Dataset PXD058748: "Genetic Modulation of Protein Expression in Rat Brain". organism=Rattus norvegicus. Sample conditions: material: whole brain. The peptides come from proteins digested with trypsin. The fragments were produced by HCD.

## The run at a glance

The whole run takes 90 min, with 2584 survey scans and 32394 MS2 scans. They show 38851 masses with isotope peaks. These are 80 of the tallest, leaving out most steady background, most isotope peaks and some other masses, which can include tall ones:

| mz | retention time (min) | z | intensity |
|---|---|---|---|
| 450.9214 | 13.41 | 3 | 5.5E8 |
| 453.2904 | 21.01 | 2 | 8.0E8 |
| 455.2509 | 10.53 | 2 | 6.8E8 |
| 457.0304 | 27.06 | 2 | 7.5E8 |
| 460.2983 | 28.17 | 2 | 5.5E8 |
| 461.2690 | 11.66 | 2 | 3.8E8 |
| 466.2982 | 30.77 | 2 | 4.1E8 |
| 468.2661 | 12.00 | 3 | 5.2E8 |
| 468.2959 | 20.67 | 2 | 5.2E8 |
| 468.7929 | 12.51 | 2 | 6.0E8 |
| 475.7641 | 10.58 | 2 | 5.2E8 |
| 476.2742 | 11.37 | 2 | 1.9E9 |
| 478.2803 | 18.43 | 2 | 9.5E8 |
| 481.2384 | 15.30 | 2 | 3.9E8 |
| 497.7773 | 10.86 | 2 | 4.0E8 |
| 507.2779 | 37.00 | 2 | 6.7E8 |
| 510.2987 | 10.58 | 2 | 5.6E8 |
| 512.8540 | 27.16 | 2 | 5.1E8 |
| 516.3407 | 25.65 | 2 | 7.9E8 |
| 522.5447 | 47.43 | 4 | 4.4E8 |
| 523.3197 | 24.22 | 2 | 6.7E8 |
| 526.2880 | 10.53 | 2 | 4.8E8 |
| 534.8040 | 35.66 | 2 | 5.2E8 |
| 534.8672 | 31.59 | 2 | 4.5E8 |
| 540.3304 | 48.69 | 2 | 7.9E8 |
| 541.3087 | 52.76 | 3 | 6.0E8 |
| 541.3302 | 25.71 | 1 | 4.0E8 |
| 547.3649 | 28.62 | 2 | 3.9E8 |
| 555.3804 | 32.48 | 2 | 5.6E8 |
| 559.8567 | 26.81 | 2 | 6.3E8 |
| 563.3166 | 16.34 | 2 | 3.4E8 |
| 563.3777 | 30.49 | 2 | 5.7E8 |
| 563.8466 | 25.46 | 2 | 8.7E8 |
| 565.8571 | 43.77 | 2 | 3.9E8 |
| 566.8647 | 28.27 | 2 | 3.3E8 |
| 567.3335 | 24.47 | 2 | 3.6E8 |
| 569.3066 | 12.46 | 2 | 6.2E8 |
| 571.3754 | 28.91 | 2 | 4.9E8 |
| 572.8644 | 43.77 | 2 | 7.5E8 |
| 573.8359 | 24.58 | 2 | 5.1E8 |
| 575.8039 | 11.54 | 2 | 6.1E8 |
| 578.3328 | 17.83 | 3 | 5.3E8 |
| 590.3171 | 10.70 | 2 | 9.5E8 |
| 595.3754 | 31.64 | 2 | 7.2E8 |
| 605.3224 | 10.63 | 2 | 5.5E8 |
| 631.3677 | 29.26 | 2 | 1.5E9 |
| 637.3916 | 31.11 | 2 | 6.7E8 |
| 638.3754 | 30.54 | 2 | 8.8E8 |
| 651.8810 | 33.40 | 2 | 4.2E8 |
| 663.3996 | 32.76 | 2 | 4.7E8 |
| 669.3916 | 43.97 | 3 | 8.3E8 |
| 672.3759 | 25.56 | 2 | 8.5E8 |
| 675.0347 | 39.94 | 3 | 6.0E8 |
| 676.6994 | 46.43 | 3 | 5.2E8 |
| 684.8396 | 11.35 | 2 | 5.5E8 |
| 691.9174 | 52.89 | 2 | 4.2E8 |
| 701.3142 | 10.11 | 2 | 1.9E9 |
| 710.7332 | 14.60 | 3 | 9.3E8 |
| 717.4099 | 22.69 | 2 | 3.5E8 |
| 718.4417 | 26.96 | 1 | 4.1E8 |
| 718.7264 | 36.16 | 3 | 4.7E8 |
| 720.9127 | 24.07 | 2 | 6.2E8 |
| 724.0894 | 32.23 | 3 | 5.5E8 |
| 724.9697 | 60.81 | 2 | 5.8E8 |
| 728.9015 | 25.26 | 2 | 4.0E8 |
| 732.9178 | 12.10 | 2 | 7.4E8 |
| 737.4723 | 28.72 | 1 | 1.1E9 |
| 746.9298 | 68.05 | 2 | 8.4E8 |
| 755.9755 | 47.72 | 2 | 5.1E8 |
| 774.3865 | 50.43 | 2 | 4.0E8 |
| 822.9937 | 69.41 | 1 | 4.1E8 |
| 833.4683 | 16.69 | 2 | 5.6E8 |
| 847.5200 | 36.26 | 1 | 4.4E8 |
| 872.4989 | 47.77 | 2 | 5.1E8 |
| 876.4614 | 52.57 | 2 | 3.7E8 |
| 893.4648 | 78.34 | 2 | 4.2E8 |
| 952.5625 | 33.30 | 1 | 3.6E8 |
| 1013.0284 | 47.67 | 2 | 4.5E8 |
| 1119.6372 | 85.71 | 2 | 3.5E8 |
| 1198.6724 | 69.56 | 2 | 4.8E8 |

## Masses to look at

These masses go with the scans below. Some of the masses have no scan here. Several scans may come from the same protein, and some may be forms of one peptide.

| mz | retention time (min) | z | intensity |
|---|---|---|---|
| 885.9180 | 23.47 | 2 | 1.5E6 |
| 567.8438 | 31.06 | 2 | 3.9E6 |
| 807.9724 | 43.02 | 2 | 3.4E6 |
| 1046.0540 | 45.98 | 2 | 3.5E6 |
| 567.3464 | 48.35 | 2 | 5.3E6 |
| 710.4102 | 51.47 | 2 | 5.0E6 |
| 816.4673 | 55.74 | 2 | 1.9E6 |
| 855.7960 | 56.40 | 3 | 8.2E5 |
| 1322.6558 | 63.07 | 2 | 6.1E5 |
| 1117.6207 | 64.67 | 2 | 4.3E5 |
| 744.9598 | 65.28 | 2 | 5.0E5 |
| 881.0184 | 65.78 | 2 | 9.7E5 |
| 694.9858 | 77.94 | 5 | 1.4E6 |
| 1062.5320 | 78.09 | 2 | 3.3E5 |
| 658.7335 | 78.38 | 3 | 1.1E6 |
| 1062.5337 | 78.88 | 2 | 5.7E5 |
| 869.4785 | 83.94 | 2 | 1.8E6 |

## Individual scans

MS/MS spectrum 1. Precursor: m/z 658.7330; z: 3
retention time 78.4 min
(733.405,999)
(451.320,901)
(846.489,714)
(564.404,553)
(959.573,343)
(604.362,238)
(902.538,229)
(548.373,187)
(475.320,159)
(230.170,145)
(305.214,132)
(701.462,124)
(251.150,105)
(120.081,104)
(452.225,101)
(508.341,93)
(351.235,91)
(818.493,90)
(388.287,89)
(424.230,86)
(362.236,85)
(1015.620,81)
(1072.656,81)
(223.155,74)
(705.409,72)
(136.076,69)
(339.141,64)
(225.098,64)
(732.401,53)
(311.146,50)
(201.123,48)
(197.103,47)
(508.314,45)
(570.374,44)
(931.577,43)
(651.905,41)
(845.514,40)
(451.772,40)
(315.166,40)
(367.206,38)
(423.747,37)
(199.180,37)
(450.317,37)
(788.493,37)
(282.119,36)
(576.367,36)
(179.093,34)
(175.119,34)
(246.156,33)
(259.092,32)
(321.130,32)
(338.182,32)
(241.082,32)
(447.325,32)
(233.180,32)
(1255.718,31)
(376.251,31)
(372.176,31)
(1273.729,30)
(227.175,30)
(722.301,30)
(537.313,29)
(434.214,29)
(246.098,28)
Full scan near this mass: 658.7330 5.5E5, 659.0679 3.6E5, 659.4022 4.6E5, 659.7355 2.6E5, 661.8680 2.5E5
Interpreted peaks:
| m/z | ion |
|---|---|
| 451.320 | y1 +K(tmtpro) |
| 564.404 | y2 +L |
| 701.462 | y3 +H |
| 351.235 | y3++ |
| 788.493 | y4 +S |
| 845.514 | y5 +G |
| 902.538 | y6 +G |
| 451.772 | y6++ |
| 1015.620 | y7 +I |
| 508.314 | y7++ |
| 362.236 | b1 +(tmtpro)-G |
| 475.320 | b2 +L |
| 604.362 | b3 +E |
| 733.405 | b4 +E |
| 846.489 | b5 +L |
| 959.573 | b6 +L |
| 1072.656 | b7 +I |
| 1273.729 | b10 +GGS |
| 1255.718 | b10-H2O |
| 447.325 | a2 |
| 576.367 | a3 |
| 705.409 | a4 |
| 818.493 | a5 |
| 931.577 | a6 |
| 197.103 | int SH-CO |
| 199.180 | int LL-CO |
| 223.155 | int HL-CO |
| 225.098 | int SH |
| 227.175 | int LL |
| 241.082 | int EE-H2O |
| 251.150 | int HL |
| 259.092 | int EE |
| 282.119 | int GSH |
| 315.166 | int IGGS |
| 338.182 | int SHL |
| 339.141 | int GGSH |
| 372.176 | int LEE |
| 305.214 | cleaved tag |
Putative IDs:
* (tmtpro)-GLEELLIGGSHLK(tmtpro) 99%
From: Collagen alpha-1(VI) chain (Col6a1, D3ZUL3)

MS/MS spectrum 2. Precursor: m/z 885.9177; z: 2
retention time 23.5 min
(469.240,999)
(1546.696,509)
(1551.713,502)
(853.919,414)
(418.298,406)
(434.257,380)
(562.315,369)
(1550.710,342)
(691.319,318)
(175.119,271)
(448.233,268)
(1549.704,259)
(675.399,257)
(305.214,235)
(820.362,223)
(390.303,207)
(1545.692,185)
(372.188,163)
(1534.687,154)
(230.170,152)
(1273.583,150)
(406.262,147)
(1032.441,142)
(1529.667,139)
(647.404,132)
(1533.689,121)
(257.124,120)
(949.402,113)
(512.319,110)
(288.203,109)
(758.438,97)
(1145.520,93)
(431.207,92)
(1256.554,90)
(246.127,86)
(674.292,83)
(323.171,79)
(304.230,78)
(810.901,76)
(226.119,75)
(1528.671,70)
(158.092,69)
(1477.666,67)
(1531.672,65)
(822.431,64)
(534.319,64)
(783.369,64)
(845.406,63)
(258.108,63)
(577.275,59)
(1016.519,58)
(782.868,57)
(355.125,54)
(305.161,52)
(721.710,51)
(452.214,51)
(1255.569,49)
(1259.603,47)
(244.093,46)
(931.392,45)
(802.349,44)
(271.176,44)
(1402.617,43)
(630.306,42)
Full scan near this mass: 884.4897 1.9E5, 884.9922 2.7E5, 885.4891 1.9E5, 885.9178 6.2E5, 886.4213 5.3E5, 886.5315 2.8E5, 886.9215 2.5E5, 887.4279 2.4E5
Interpreted peaks:
| m/z | ion |
|---|---|
| 175.119 | y1 +R |
| 288.203 | y2 +L |
| 448.233 | y3 +C(cam) |
| 577.275 | y4 +E |
| 691.319 | y5 +N |
| 820.362 | y6 +E |
| 949.402 | y7 +E |
| 434.257 | b1 +(tmtpro)-E |
| 562.315 | b2 +Q |
| 675.399 | b3 +L |
| 822.431 | b4 +M(ox) |
| 158.092 | y1-NH3 |
| 271.176 | y2-NH3 |
| 431.207 | y3-NH3 |
| 674.292 | y5-NH3 |
| 802.349 | y6-H2O |
| 931.392 | y7-H2O |
| 1032.441 | y8-CH4SO |
| 1145.520 | y9-CH4SO |
| 1273.583 | y10-CH4SO |
| 758.438 | b4-CH4SO |
| 1016.519 | b6-CH4SO |
| 1259.603 | b8-CH4SO |
| 406.262 | a1 |
| 534.319 | a2 |
| 647.404 | a3 |
| 853.919 | prec-CH4SO++ |
| 305.214 | cleaved tag |
Putative IDs:
* (tmtpro)-EQLM(ox)EENEC(cam)LR 99%
From: Similar to CG31653-PA, isoform CRA_a (Bltp3b, A6IFS5)

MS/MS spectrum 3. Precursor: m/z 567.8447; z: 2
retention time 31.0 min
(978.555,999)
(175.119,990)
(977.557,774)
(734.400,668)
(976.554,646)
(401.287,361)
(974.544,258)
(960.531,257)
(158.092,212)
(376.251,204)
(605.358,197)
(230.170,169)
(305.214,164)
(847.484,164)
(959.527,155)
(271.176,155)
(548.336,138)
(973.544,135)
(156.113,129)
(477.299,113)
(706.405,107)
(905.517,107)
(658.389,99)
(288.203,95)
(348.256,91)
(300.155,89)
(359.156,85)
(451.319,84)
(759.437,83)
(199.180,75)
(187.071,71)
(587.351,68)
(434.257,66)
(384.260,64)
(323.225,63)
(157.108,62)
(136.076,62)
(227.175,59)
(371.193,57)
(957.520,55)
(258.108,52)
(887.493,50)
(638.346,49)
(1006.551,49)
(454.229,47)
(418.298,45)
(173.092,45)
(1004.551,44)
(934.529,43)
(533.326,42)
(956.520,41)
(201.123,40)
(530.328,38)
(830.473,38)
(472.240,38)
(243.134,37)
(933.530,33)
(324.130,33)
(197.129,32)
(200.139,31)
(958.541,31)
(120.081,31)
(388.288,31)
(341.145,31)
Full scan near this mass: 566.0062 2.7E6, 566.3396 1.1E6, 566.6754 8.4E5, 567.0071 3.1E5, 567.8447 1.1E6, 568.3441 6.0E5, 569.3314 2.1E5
Interpreted peaks:
| m/z | ion |
|---|---|
| 175.119 | y1 +R |
| 288.203 | y2 +L |
| 401.287 | y3 +L |
| 530.328 | y4 +E |
| 587.351 | y5 +G |
| 658.389 | y6 +A |
| 759.437 | y7 +T |
| 376.251 | b1 +(tmtpro)-A |
| 477.299 | b2 +T |
| 548.336 | b3 +A |
| 605.358 | b4 +G |
| 734.400 | b5 +E |
| 847.484 | b6 +L |
| 157.108 | y1-H2O |
| 158.092 | y1-NH3 |
| 271.176 | y2-NH3 |
| 384.260 | y3-NH3 |
| 348.256 | a1 |
| 706.405 | a5 |
| 258.108 | int AGE |
| 300.155 | int GEL |
| 359.156 | int TAGE |
| 371.193 | int AGEL |
| 305.214 | cleaved tag |
Putative IDs:
* (tmtpro)-ATAGELLR 99%
From: Retinol dehydrogenase 14 (Rdh14, A6HAN7)

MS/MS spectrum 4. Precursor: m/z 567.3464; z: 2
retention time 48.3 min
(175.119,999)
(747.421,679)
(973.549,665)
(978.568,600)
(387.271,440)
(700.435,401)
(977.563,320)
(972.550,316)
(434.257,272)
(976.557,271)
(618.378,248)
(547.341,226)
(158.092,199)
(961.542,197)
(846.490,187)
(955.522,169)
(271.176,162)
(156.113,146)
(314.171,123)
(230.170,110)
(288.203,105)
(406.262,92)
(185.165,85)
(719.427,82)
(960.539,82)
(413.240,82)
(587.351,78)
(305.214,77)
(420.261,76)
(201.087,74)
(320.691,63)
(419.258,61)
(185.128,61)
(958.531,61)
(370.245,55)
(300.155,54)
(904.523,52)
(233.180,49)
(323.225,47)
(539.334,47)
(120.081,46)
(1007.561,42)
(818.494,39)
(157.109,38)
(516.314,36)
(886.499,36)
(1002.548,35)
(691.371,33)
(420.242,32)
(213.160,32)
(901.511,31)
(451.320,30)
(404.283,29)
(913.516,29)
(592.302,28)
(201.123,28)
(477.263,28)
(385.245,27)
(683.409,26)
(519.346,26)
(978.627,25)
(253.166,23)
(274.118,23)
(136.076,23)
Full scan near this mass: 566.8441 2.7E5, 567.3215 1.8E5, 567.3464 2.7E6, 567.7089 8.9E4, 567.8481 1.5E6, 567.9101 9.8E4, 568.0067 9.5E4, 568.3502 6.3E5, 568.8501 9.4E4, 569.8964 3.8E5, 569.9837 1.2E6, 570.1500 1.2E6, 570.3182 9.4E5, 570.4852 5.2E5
Interpreted peaks:
| m/z | ion |
|---|---|
| 175.119 | y1 +R |
| 288.203 | y2 +L |
| 387.271 | y3 +V |
| 516.314 | y4 +E |
| 587.351 | y5 +A |
| 700.435 | y6 +L |
| 434.257 | b1 +(tmtpro)-E |
| 547.341 | b2 +L |
| 618.378 | b3 +A |
| 747.421 | b4 +E |
| 846.490 | b5 +V |
| 157.109 | y1-H2O |
| 158.092 | y1-NH3 |
| 271.176 | y2-NH3 |
| 370.245 | y3-NH3 |
| 683.409 | y6-NH3 |
| 406.262 | a1 |
| 519.346 | a2 |
| 719.427 | a4 |
| 818.494 | a5 |
| 185.128 | int LA |
| 185.165 | int VL-CO |
| 201.087 | int AE |
| 213.160 | int VL |
| 300.155 | int AEV |
| 314.171 | int LAE |
| 413.240 | int LAEV |
| 305.214 | cleaved tag |
Putative IDs:
* (tmtpro)-ELAEVLR 90%
From: LOC681708 protein (Tmem41a, A0A9K3Y6N6)

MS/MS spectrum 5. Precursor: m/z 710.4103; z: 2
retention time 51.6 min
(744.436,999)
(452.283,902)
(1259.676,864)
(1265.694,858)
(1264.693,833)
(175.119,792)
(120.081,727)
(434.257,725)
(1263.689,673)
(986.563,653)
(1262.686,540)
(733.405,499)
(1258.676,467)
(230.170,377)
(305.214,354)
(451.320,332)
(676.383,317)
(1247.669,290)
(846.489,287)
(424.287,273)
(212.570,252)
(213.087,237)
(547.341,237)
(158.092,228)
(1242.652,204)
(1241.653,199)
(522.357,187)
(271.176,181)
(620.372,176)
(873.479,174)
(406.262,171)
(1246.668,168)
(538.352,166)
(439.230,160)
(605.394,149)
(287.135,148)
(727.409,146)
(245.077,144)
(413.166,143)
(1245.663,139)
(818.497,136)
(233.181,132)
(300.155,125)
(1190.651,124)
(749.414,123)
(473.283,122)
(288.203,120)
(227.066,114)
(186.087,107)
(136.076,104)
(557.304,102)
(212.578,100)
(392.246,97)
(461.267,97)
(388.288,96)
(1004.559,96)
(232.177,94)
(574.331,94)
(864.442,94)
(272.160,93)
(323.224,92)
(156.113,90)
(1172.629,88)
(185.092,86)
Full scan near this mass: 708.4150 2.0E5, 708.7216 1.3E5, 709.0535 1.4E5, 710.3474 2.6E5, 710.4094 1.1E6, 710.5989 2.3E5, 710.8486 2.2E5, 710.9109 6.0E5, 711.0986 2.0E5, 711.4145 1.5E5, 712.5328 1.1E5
Interpreted peaks:
| m/z | ion |
|---|---|
| 175.119 | y1 +R |
| 288.203 | y2 +L |
| 473.283 | y4 +GQ |
| 574.331 | y5 +T |
| 744.436 | y7 +GL |
| 873.479 | y8 +E |
| 986.563 | y9 +L |
| 434.257 | b1 +(tmtpro)-E |
| 547.341 | b2 +L |
| 676.383 | b3 +E |
| 733.405 | b4 +G |
| 846.489 | b5 +L |
| 1004.559 | b7 +TG |
| 158.092 | y1-NH3 |
| 271.176 | y2-NH3 |
| 557.304 | y5-NH3 |
| 727.409 | y7-NH3 |
| 406.262 | a1 |
| 818.497 | a5 |
| 272.160 | int GLT |
| 287.135 | int TGQ |
| 300.155 | int LEG |
| 305.214 | cleaved tag |
Putative IDs:
* (tmtpro)-ELEGLTGQLR 99%
From: Golgin subfamily A member 2 (Golga2, Q62839)

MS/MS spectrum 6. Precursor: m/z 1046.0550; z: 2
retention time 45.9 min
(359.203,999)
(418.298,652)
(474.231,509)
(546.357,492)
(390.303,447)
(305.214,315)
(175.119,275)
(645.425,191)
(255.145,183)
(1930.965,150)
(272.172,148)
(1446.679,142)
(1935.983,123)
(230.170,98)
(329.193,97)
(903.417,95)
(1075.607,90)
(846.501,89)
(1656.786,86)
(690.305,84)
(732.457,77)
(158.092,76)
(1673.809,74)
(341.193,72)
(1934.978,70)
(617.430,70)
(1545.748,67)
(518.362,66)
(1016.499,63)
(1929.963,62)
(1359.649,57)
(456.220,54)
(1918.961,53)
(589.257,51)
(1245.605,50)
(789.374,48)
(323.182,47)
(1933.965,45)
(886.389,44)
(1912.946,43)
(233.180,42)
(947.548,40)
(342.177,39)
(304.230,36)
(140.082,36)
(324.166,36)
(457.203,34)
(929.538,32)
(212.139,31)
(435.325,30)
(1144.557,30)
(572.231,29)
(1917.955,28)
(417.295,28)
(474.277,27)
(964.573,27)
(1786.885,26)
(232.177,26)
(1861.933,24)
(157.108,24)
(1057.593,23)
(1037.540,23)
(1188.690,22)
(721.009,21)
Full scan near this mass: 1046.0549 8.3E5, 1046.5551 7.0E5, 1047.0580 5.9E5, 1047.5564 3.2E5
Interpreted peaks:
| m/z | ion |
|---|---|
| 175.119 | y1 +R |
| 272.172 | y2 +P |
| 359.203 | y3 +S |
| 474.231 | y4 +D |
| 589.257 | y5 +D |
| 690.305 | y6 +T |
| 789.374 | y7 +V |
| 903.417 | y8 +N |
| 1016.499 | y9 +I |
| 1144.557 | y10 +Q |
| 1245.605 | y11 +T |
| 1359.649 | y12 +N |
| 1446.679 | y13 +S |
| 1545.748 | y14 +V |
| 1673.809 | y15 +Q |
| 418.298 | b1 +(tmtpro)-I |
| 546.357 | b2 +Q |
| 645.425 | b3 +V |
| 732.457 | b4 +S |
| 846.501 | b5 +N |
| 947.548 | b6 +T |
| 1075.607 | b7 +Q |
| 1188.690 | b8 +I |
| 157.108 | y1-H2O |
| 158.092 | y1-NH3 |
| 255.145 | y2-NH3 |
| 341.193 | y3-H2O |
| 342.177 | y3-NH3 |
| 456.220 | y4-H2O |
| 457.203 | y4-NH3 |
| 572.231 | y5-NH3 |
| 886.389 | y8-NH3 |
| 1656.786 | y15-NH3 |
| 929.538 | b6-H2O |
| 1057.593 | b7-H2O |
| 390.303 | a1 |
| 518.362 | a2 |
| 617.430 | a3 |
| 1037.540 | prec-NH3++ |
| 305.214 | cleaved tag |
Putative IDs:
* (tmtpro)-IQVSNTQINVTDDSPR 99%
From: Similar to CG31653-PA, isoform CRA_a (Bltp3b, A6IFS5)

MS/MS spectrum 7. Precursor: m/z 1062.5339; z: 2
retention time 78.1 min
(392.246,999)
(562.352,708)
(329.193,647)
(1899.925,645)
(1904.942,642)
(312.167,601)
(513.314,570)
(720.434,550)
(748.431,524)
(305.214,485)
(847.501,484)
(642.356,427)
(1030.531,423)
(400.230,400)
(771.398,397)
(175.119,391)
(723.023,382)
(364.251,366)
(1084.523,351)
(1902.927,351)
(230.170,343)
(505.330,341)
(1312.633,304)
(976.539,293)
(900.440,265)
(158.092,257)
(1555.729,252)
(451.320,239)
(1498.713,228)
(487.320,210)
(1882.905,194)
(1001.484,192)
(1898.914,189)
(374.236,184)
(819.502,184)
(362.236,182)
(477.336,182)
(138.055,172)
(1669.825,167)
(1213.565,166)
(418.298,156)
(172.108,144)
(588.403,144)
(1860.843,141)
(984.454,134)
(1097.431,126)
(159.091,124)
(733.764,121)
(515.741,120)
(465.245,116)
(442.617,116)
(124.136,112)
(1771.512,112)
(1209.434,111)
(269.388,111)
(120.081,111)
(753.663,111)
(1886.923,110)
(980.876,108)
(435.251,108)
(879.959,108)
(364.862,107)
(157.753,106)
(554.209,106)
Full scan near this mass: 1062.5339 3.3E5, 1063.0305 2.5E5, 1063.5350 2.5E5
Interpreted peaks:
| m/z | ion |
|---|---|
| 175.119 | y1 +R |
| 329.193 | y3 +PG |
| 400.230 | y4 +A |
| 513.314 | y5 +L |
| 642.356 | y6 +E |
| 771.398 | y7 +E |
| 900.440 | y8 +E |
| 1001.484 | y9 +T |
| 392.246 | b1 +(tmtpro)-S |
| 505.330 | b2 +L |
| 562.352 | b3 +G |
| 748.431 | b4 +W |
| 847.501 | b5 +V |
| 976.539 | b6 +E |
| 158.092 | y1-NH3 |
| 312.167 | y3-NH3 |
| 984.454 | y9-NH3 |
| 1084.523 | y10-CH4SO |
| 1213.565 | y11-CH4SO |
| 1312.633 | y12-CH4SO |
| 1498.713 | y13-CH4SO |
| 1555.729 | y14-CH4SO |
| 487.320 | b2-H2O |
| 364.251 | a1 |
| 477.336 | a2 |
| 720.434 | a4 |
| 819.502 | a5 |
| 1030.531 | prec-CH4SO++ |
| 159.091 | imm. W |
| 305.214 | cleaved tag |
Putative IDs:
* (tmtpro)-SLGWVEM(ox)TEEELAPGR 99%
From: Amyloid beta precursor protein binding family B member 1 (Apbb1, P46933)

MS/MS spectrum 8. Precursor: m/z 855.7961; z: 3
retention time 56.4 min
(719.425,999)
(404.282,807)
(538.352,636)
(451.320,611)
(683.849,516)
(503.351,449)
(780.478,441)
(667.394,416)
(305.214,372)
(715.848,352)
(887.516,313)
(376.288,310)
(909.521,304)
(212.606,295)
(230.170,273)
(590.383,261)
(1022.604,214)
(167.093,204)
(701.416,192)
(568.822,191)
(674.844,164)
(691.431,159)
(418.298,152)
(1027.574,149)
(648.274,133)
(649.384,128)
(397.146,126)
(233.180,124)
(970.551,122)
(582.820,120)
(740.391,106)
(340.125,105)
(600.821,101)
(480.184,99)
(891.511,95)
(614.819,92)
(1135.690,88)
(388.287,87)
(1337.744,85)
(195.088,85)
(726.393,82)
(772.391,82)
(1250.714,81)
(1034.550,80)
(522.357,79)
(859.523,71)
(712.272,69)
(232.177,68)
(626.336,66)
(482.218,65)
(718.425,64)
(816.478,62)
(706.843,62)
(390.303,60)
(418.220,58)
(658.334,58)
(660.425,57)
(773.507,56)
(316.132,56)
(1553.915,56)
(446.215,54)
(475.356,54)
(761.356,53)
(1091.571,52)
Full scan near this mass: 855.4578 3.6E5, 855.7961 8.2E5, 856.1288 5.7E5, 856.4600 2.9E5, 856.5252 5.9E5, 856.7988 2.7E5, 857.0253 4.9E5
Interpreted peaks:
| m/z | ion |
|---|---|
| 451.320 | y1 +K(tmtpro) |
| 538.352 | y2 +S |
| 667.394 | y3 +E |
| 780.478 | y4 +L |
| 909.521 | y5 +E |
| 1022.604 | y6 +L |
| 1135.690 | y7 +L |
| 1250.714 | y8 +D |
| 1337.744 | y9 +S |
| 404.282 | b1 +(tmtpro)-V |
| 503.351 | b2 +V |
| 590.383 | b3 +S |
| 719.425 | b4 +E |
| 816.478 | b5 +P |
| 887.516 | b6 +A |
| 1034.550 | b7 +M(ox) |
| 1091.571 | b8 +G |
| 614.819 | b9++ +H |
| 658.334 | b10++ +S |
| 715.848 | b11++ +D |
| 772.391 | b12++ +L |
| 649.384 | y3-H2O |
| 891.511 | y5-H2O |
| 701.416 | b4-H2O |
| 970.551 | b7-CH4SO |
| 1027.574 | b8-CH4SO |
| 706.843 | b11-H2O++ |
| 376.288 | a1 |
| 475.356 | a2 |
| 691.431 | a4 |
| 859.523 | a6 |
| 167.093 | int GH-CO |
| 195.088 | int GH |
| 316.132 | int PAM(ox) |
| 340.125 | int HSD |
| 397.146 | int GHSD |
| 305.214 | cleaved tag |
Putative IDs:
* (tmtpro)-VVSEPAM(ox)GHSDLLELESK(tmtpro) 99%
From: Intraflagellar transport protein 81 homolog (Ift81, P83829)

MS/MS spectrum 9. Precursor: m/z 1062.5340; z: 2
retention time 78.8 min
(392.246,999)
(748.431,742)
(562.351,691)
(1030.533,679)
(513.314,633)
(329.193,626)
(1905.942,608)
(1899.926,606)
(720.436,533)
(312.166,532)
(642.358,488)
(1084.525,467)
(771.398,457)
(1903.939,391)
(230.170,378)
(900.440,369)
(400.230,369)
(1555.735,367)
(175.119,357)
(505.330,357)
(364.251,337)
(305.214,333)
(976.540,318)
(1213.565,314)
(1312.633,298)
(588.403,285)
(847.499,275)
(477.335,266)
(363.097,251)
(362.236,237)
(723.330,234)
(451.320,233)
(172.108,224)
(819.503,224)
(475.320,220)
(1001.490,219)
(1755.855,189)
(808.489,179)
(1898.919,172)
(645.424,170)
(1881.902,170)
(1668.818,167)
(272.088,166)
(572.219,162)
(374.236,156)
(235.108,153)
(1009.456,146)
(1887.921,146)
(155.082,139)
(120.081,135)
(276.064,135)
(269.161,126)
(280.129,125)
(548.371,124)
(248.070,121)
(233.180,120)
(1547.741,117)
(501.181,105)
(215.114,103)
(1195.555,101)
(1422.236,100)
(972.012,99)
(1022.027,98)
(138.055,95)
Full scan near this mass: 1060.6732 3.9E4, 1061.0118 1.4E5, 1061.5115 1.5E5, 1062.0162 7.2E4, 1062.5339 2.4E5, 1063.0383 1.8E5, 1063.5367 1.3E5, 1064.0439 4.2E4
Same precursor as scan 7. The peaks in common include that scan's y1, y3, y4, y5, y6, y7, y8 and y9.
Interpreted peaks:
| m/z | ion |
|---|---|
| 175.119 | y1 +R |
| 329.193 | y3 +PG |
| 400.230 | y4 +A |
| 513.314 | y5 +L |
| 642.358 | y6 +E |
| 771.398 | y7 +E |
| 900.440 | y8 +E |
| 1001.490 | y9 +T |
| 392.246 | b1 +(tmtpro)-S |
| 505.330 | b2 +L |
| 562.351 | b3 +G |
| 748.431 | b4 +W |
| 847.499 | b5 +V |
| 976.540 | b6 +E |
| 215.114 | y2-NH3 |
| 312.166 | y3-NH3 |
| 1084.525 | y10-CH4SO |
| 1213.565 | y11-CH4SO |
| 1312.633 | y12-CH4SO |
| 1555.735 | y14-CH4SO |
| 1668.818 | y15-CH4SO |
| 364.251 | a1 |
| 477.335 | a2 |
| 720.436 | a4 |
| 819.503 | a5 |
| 1030.533 | prec-CH4SO++ |
| 155.082 | int PG |
| 305.214 | cleaved tag |
Putative IDs:
* (tmtpro)-SLGWVEM(ox)TEEELAPGR 99%
From: Amyloid beta precursor protein binding family B member 1 (Apbb1, P46933)

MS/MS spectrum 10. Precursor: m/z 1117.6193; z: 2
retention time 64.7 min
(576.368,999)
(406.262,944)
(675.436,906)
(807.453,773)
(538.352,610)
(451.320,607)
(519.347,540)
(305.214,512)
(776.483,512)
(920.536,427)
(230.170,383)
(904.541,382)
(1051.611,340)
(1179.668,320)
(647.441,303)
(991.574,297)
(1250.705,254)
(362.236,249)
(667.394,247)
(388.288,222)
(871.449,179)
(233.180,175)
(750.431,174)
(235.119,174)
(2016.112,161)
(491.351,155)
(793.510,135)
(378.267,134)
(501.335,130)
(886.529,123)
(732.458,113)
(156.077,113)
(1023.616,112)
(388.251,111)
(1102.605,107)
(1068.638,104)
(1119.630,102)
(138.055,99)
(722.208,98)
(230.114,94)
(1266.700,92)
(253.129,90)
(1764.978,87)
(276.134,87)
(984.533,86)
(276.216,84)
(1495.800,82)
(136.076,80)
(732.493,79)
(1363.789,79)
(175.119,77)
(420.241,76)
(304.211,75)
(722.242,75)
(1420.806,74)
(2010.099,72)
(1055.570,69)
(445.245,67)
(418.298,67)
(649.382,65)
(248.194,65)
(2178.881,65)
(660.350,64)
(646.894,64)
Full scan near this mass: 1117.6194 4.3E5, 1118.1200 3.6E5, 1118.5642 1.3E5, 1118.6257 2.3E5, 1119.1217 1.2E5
Interpreted peaks:
| m/z | ion |
|---|---|
| 451.320 | y1 +K(tmtpro) |
| 538.352 | y2 +S |
| 667.394 | y3 +E |
| 871.449 | y5 +GM(ox) |
| 984.533 | y6 +L |
| 1055.570 | y7 +A |
| 406.262 | b1 +(tmtpro)-T |
| 519.347 | b2 +L |
| 576.368 | b3 +G |
| 675.436 | b4 +V |
| 776.483 | b5 +T |
| 904.541 | b6 +Q |
| 1051.611 | b7 +F |
| 1179.668 | b8 +Q |
| 1250.705 | b9 +A |
| 1363.789 | b10 +L |
| 1420.806 | b11 +G |
| 649.382 | y3-H2O |
| 750.431 | y4-CH4SO |
| 807.453 | y5-CH4SO |
| 920.536 | y6-CH4SO |
| 991.574 | y7-CH4SO |
| 1119.630 | y8-CH4SO |
| 1266.700 | y9-CH4SO |
| 1495.800 | y11-CH4SO |
| 1764.978 | y14-CH4SO |
| 501.335 | b2-H2O |
| 886.529 | b6-H2O |
| 378.267 | a1 |
| 491.351 | a2 |
| 647.441 | a4 |
| 1023.616 | a7 |
| 230.114 | int TQ |
| 276.134 | int QF |
| 305.214 | cleaved tag |
Putative IDs:
* (tmtpro)-TLGVTQFQALGM(ox)ESK(tmtpro) 99%
From: Polyprenal reductase (Srd5a3, Q5RJM1)

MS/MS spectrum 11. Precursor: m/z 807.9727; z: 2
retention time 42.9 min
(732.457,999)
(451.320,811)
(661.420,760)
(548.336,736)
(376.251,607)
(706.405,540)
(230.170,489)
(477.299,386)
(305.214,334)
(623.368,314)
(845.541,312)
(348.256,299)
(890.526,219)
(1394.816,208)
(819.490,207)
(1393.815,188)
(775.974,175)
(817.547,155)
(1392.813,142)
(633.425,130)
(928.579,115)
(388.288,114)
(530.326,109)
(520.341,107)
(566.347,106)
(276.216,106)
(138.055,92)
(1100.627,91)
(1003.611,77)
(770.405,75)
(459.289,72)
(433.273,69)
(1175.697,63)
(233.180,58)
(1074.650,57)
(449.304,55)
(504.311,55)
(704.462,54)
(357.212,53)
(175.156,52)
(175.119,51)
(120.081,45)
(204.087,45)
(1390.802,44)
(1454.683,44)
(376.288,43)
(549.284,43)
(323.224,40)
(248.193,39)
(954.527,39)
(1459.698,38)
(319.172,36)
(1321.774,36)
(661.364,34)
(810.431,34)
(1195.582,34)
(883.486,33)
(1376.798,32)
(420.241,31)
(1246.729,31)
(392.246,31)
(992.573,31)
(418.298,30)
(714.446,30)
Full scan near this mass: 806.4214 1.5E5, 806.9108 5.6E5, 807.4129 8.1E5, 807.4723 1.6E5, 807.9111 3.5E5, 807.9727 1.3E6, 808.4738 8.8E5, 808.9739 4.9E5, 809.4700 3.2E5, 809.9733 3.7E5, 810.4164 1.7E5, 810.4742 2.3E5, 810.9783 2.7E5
Interpreted peaks:
| m/z | ion |
|---|---|
| 451.320 | y1 +K(tmtpro) |
| 566.347 | y2 +D |
| 623.368 | y3 +G |
| 770.405 | y4 +M(ox) |
| 883.486 | y5 +I |
| 954.527 | y6 +A |
| 376.251 | b1 +(tmtpro)-A |
| 477.299 | b2 +T |
| 548.336 | b3 +A |
| 661.420 | b4 +L |
| 732.457 | b5 +A |
| 845.541 | b6 +I |
| 992.573 | b7 +M(ox) |
| 706.405 | y4-CH4SO |
| 819.490 | y5-CH4SO |
| 890.526 | y6-CH4SO |
| 1003.611 | y7-CH4SO |
| 1074.650 | y8-CH4SO |
| 1175.697 | y9-CH4SO |
| 459.289 | b2-H2O |
| 530.326 | b3-H2O |
| 714.446 | b5-H2O |
| 928.579 | b7-CH4SO |
| 1100.627 | b9-CH4SO |
| 348.256 | a1 |
| 449.304 | a2 |
| 520.341 | a3 |
| 633.425 | a4 |
| 704.462 | a5 |
| 817.547 | a6 |
| 775.974 | prec-CH4SO++ |
| 357.212 | int TALA |
| 305.214 | cleaved tag |
Putative IDs:
* (tmtpro)-ATALAIM(ox)GDK(tmtpro) 99%
From: Prolow-density lipoprotein receptor-related protein 1 (Lrp1, G3V928)

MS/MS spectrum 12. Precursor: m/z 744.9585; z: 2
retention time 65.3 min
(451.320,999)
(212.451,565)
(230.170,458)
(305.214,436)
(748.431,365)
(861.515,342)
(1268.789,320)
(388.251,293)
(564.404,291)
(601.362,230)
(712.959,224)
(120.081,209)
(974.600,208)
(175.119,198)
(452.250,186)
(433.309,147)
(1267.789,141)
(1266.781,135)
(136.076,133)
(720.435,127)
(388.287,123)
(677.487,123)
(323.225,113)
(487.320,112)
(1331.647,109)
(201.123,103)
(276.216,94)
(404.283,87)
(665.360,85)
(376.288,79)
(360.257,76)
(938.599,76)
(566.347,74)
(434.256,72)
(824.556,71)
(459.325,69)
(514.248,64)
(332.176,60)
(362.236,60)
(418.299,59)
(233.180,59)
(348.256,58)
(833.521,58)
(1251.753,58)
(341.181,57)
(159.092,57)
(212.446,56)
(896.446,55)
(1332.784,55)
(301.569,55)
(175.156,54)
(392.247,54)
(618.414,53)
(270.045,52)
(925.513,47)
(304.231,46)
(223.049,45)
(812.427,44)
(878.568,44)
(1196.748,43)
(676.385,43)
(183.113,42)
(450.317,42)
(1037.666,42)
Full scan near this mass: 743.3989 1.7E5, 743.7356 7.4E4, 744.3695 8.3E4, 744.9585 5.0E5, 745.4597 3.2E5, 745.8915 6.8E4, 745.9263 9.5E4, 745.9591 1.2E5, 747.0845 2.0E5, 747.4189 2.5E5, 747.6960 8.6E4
Interpreted peaks:
| m/z | ion |
|---|---|
| 451.320 | y1 +K(tmtpro) |
| 564.404 | y2 +L |
| 677.487 | y3 +L |
| 824.556 | y4 +F |
| 938.599 | y5 +N |
| 1037.666 | y6 +V |
| 452.250 | b1 +(tmtpro)-M(ox) |
| 665.360 | b3 +VN |
| 812.427 | b4 +F |
| 925.513 | b5 +L |
| 433.309 | y1-H2O |
| 487.320 | b2-CH4SO |
| 601.362 | b3-CH4SO |
| 748.431 | b4-CH4SO |
| 861.515 | b5-CH4SO |
| 974.600 | b6-CH4SO |
| 712.959 | prec-CH4SO++ |
| 120.081 | imm. F |
| 305.214 | cleaved tag |
Putative IDs:
* (tmtpro)-M(ox)VNFLLK(tmtpro) 99%
From: Ankyrin 2 (Ank2, F1M5N3)

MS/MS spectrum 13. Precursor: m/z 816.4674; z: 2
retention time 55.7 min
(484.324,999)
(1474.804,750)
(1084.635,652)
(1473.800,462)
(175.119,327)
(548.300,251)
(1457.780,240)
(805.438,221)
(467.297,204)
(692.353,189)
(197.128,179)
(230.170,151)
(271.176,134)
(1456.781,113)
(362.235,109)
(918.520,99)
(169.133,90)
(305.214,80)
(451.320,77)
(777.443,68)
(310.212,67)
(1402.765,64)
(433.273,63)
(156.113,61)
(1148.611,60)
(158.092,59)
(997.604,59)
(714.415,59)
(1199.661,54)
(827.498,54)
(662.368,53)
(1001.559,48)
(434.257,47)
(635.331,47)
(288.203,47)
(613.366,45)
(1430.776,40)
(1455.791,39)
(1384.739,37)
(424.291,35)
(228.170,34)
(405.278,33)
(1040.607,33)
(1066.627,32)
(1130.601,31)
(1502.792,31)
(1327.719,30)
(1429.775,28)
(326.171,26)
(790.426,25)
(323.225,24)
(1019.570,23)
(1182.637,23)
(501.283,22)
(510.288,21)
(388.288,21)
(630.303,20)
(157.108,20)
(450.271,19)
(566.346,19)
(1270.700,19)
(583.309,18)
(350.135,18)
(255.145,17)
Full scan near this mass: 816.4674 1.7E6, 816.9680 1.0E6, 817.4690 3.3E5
Interpreted peaks:
| m/z | ion |
|---|---|
| 175.119 | y1 +R |
| 288.203 | y2 +I |
| 484.324 | y4 +PV |
| 613.366 | y5 +E |
| 714.415 | y6 +T |
| 827.498 | y7 +L |
| 997.604 | y9 +GL |
| 1084.635 | y10 +S |
| 1199.661 | y11 +D |
| 1270.700 | y12 +A |
| 362.235 | b1 +(tmtpro)-G |
| 433.273 | b2 +A |
| 548.300 | b3 +D |
| 635.331 | b4 +S |
| 692.353 | b5 +G |
| 805.438 | b6 +L |
| 918.520 | b7 +L |
| 1019.570 | b8 +T |
| 1148.611 | b9 +E |
| 157.108 | y1-H2O |
| 158.092 | y1-NH3 |
| 271.176 | y2-NH3 |
| 467.297 | y4-NH3 |
| 1066.627 | y10-H2O |
| 1182.637 | y11-NH3 |
| 1001.559 | b8-H2O |
| 1130.601 | b9-H2O |
| 405.278 | a2 |
| 777.443 | a6 |
| 169.133 | int PV-CO |
| 197.128 | int PV |
| 310.212 | int PVI |
| 326.171 | int EPV |
| 305.214 | cleaved tag |
Putative IDs:
* (tmtpro)-GADSGLLTEPVIR 99%
From: Ankyrin 2 (Ank2, F1M5N3)

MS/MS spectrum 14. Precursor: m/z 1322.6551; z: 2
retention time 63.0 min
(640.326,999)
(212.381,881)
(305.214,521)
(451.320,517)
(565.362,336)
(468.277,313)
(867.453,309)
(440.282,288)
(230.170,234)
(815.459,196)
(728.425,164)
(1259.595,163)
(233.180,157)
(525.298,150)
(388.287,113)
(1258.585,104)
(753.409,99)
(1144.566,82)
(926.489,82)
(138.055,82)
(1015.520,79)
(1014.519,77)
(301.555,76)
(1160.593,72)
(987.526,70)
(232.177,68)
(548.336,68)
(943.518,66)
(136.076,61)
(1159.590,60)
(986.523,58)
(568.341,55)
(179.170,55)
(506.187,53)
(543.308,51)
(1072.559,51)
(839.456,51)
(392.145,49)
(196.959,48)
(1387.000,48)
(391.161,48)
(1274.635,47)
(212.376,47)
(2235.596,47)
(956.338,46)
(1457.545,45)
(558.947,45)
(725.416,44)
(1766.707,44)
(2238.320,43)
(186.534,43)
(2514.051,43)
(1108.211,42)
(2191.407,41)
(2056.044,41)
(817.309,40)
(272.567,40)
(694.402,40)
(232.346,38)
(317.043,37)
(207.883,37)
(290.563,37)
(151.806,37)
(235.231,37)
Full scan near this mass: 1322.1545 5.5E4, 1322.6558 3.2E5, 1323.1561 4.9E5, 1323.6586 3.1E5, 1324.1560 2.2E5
Interpreted peaks:
| m/z | ion |
|---|---|
| 451.320 | y1 +K(tmtpro) |
| 565.362 | y2 +N |
| 728.425 | y3 +Y |
| 815.459 | y4 +S |
| 943.518 | y5 +Q |
| 1072.559 | y6 +E |
| 1159.590 | y7 +S |
| 468.277 | b1 +(tmtpro)-Y |
| 525.298 | b2 +G |
| 640.326 | b3 +D |
| 753.409 | b4 +I |
| 867.453 | b5 +N |
| 1014.519 | b6 +F |
| 1258.585 | b8 +ED |
| 548.336 | y2-NH3 |
| 926.489 | y5-NH3 |
| 440.282 | a1 |
| 725.416 | a4 |
| 839.456 | a5 |
| 986.523 | a6 |
| 391.161 | int NFE |
| 392.145 | int FED |
| 506.187 | int NFED |
| 136.076 | imm. Y |
| 305.214 | cleaved tag |
| 987.526 | a6 isotope |
| 1015.520 | b6 isotope |
| 1160.593 | y7 isotope |
Putative IDs:
* (tmtpro)-YGDINFEDLNSEQSYNK(tmtpro) 99%
From: Retinol dehydrogenase 14 (Rdh14, A6HAN7)

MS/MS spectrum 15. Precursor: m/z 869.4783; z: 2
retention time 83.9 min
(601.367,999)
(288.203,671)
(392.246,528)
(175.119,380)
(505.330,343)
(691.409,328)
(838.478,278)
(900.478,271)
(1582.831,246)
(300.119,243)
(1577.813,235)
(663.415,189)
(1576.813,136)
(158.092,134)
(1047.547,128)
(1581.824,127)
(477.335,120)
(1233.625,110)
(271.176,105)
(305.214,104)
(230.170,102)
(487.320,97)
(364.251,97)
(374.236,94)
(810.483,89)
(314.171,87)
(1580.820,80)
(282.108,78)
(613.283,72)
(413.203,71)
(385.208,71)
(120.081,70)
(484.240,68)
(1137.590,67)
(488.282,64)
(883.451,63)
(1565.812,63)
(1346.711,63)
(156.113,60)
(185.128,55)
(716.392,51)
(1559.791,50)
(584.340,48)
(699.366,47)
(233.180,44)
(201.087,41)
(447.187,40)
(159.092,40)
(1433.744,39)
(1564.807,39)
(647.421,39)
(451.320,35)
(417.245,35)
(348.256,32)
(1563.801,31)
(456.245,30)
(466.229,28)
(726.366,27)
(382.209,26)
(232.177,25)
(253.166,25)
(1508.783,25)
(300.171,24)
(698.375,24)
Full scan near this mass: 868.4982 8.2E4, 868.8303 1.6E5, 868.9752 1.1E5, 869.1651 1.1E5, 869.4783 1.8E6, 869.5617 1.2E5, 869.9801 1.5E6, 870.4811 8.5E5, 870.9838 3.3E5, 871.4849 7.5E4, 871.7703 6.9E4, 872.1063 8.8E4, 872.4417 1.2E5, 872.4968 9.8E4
Interpreted peaks:
| m/z | ion |
|---|---|
| 175.119 | y1 +R |
| 288.203 | y2 +L |
| 417.245 | y3 +E |
| 488.282 | y4 +A |
| 601.367 | y5 +L |
| 716.392 | y6 +D |
| 900.478 | y8 +PS |
| 1047.547 | y9 +F |
| 1233.625 | y10 +W |
| 1346.711 | y11 +L |
| 392.246 | b1 +(tmtpro)-S |
| 505.330 | b2 +L |
| 691.409 | b3 +W |
| 838.478 | b4 +F |
| 1137.590 | b7 +PSD |
| 158.092 | y1-NH3 |
| 271.176 | y2-NH3 |
| 584.340 | y5-NH3 |
| 699.366 | y6-NH3 |
| 883.451 | y8-NH3 |
| 487.320 | b2-H2O |
| 364.251 | a1 |
| 477.335 | a2 |
| 663.415 | a3 |
| 810.483 | a4 |
| 185.128 | int LA |
| 201.087 | int AE |
| 282.108 | int PSD-H2O |
| 300.119 | int PSD |
| 300.171 | int LW |
| 314.171 | int LAE |
| 413.203 | int PSDL |
| 447.187 | int FPSD |
| 484.240 | int PSDLA |
| 613.283 | int PSDLAE |
| 120.081 | imm. F |
| 159.092 | imm. W |
| 305.214 | cleaved tag |
Putative IDs:
* (tmtpro)-SLWFPSDLAELR 99%
From: LOC681708 protein (Tmem41a, A0A9K3Y6N6)

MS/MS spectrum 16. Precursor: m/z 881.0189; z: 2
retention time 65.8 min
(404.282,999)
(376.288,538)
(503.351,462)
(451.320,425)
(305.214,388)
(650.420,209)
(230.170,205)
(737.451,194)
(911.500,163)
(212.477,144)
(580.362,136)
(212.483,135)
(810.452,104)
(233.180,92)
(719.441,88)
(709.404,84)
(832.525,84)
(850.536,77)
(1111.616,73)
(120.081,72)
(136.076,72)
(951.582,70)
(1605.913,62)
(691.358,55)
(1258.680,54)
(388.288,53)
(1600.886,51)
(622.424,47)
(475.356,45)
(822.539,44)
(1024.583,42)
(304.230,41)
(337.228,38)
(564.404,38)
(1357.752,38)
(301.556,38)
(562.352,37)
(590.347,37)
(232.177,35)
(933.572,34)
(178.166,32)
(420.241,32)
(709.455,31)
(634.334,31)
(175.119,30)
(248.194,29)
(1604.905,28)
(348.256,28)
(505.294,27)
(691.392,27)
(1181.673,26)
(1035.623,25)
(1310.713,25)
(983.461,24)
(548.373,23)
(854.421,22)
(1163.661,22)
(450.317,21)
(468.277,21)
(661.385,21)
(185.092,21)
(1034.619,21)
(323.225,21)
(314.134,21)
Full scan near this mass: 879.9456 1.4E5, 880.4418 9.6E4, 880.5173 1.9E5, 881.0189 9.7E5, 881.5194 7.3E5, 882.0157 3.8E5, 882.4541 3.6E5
Interpreted peaks:
| m/z | ion |
|---|---|
| 451.320 | y1 +K(tmtpro) |
| 580.362 | y2 +E |
| 709.404 | y3 +E |
| 810.452 | y4 +T |
| 911.500 | y5 +T |
| 1024.583 | y6 +L |
| 1111.616 | y7 +S |
| 1258.680 | y8 +F |
| 1357.752 | y9 +V |
| 404.282 | b1 +(tmtpro)-V |
| 503.351 | b2 +V |
| 650.420 | b3 +F |
| 737.451 | b4 +S |
| 850.536 | b5 +L |
| 951.582 | b6 +T |
| 1181.673 | b8 +TE |
| 1310.713 | b9 +E |
| 562.352 | y2-H2O |
| 691.392 | y3-H2O |
| 719.441 | b4-H2O |
| 832.525 | b5-H2O |
| 933.572 | b6-H2O |
| 1034.619 | b7-H2O |
| 1163.661 | b8-H2O |
| 376.288 | a1 |
| 475.356 | a2 |
| 622.424 | a3 |
| 709.455 | a4 |
| 822.539 | a5 |
| 120.081 | imm. F |
| 305.214 | cleaved tag |
| 1035.623 | b7-H2O isotope |
Putative IDs:
* (tmtpro)-VVFSLTTEEK(tmtpro) 99%
From: Tetratricopeptide repeat protein 5 (Ttc5, Q5BK48)

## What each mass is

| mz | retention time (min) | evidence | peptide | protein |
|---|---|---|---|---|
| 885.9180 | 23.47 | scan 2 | (tmtpro)-EQLM(ox)EENEC(cam)LR | Bltp3b |
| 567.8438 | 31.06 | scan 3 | (tmtpro)-ATAGELLR | Rdh14 |
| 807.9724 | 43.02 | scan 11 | (tmtpro)-ATALAIM(ox)GDK(tmtpro) | Lrp1 |
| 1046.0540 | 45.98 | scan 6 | (tmtpro)-IQVSNTQINVTDDSPR | Bltp3b |
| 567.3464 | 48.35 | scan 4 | (tmtpro)-ELAEVLR | Tmem41a |
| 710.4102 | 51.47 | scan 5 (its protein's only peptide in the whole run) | (tmtpro)-ELEGLTGQLR | Golga2 (rests on one peptide) |
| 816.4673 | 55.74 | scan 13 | (tmtpro)-GADSGLLTEPVIR | Ank2 |
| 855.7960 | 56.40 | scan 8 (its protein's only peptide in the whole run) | (tmtpro)-VVSEPAM(ox)GHSDLLELESK(tmtpro) | Ift81 (rests on one peptide) |
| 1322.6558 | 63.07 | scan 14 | (tmtpro)-YGDINFEDLNSEQSYNK(tmtpro) | Rdh14 |
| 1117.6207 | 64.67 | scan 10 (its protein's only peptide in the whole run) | (tmtpro)-TLGVTQFQALGM(ox)ESK(tmtpro) | Srd5a3 (rests on one peptide) |
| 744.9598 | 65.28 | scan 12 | (tmtpro)-M(ox)VNFLLK(tmtpro) | Ank2 |
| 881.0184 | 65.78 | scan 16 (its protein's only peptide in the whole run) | (tmtpro)-VVFSLTTEEK(tmtpro) | Ttc5 (rests on one peptide) |
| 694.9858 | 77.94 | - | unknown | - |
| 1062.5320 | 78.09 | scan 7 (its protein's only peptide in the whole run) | (tmtpro)-SLGWVEM(ox)TEEELAPGR | Apbb1 (rests on one peptide) |
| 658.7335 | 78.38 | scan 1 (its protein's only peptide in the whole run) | (tmtpro)-GLEELLIGGSHLK(tmtpro) | Col6a1 (rests on one peptide) |
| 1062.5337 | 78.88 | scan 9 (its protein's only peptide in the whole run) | (tmtpro)-SLGWVEM(ox)TEEELAPGR | Apbb1 (rests on one peptide) |
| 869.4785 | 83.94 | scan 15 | (tmtpro)-SLWFPSDLAELR | Tmem41a |

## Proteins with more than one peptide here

- Scans 2 and 6: 2 peptides of Similar to CG31653-PA, isoform CRA_a (Bltp3b, A6IFS5). These scans cover residues 1312-1327 and 1422-1432 of its 1467 residues.
- Scans 3 and 14: 2 peptides of Retinol dehydrogenase 14 (Rdh14, A6HAN7). These scans cover residues 59-66 and 195-211 of its 334 residues.
- Scans 4 and 15: 2 peptides of LOC681708 protein (Tmem41a, A0A9K3Y6N6). These scans cover residues 41-59 of its 264 residues.
- Scans 12 and 13: 2 peptides of Ankyrin 2 (Ank2, F1M5N3). These scans cover residues 739-745 and 2636-2648 of its 4017 residues.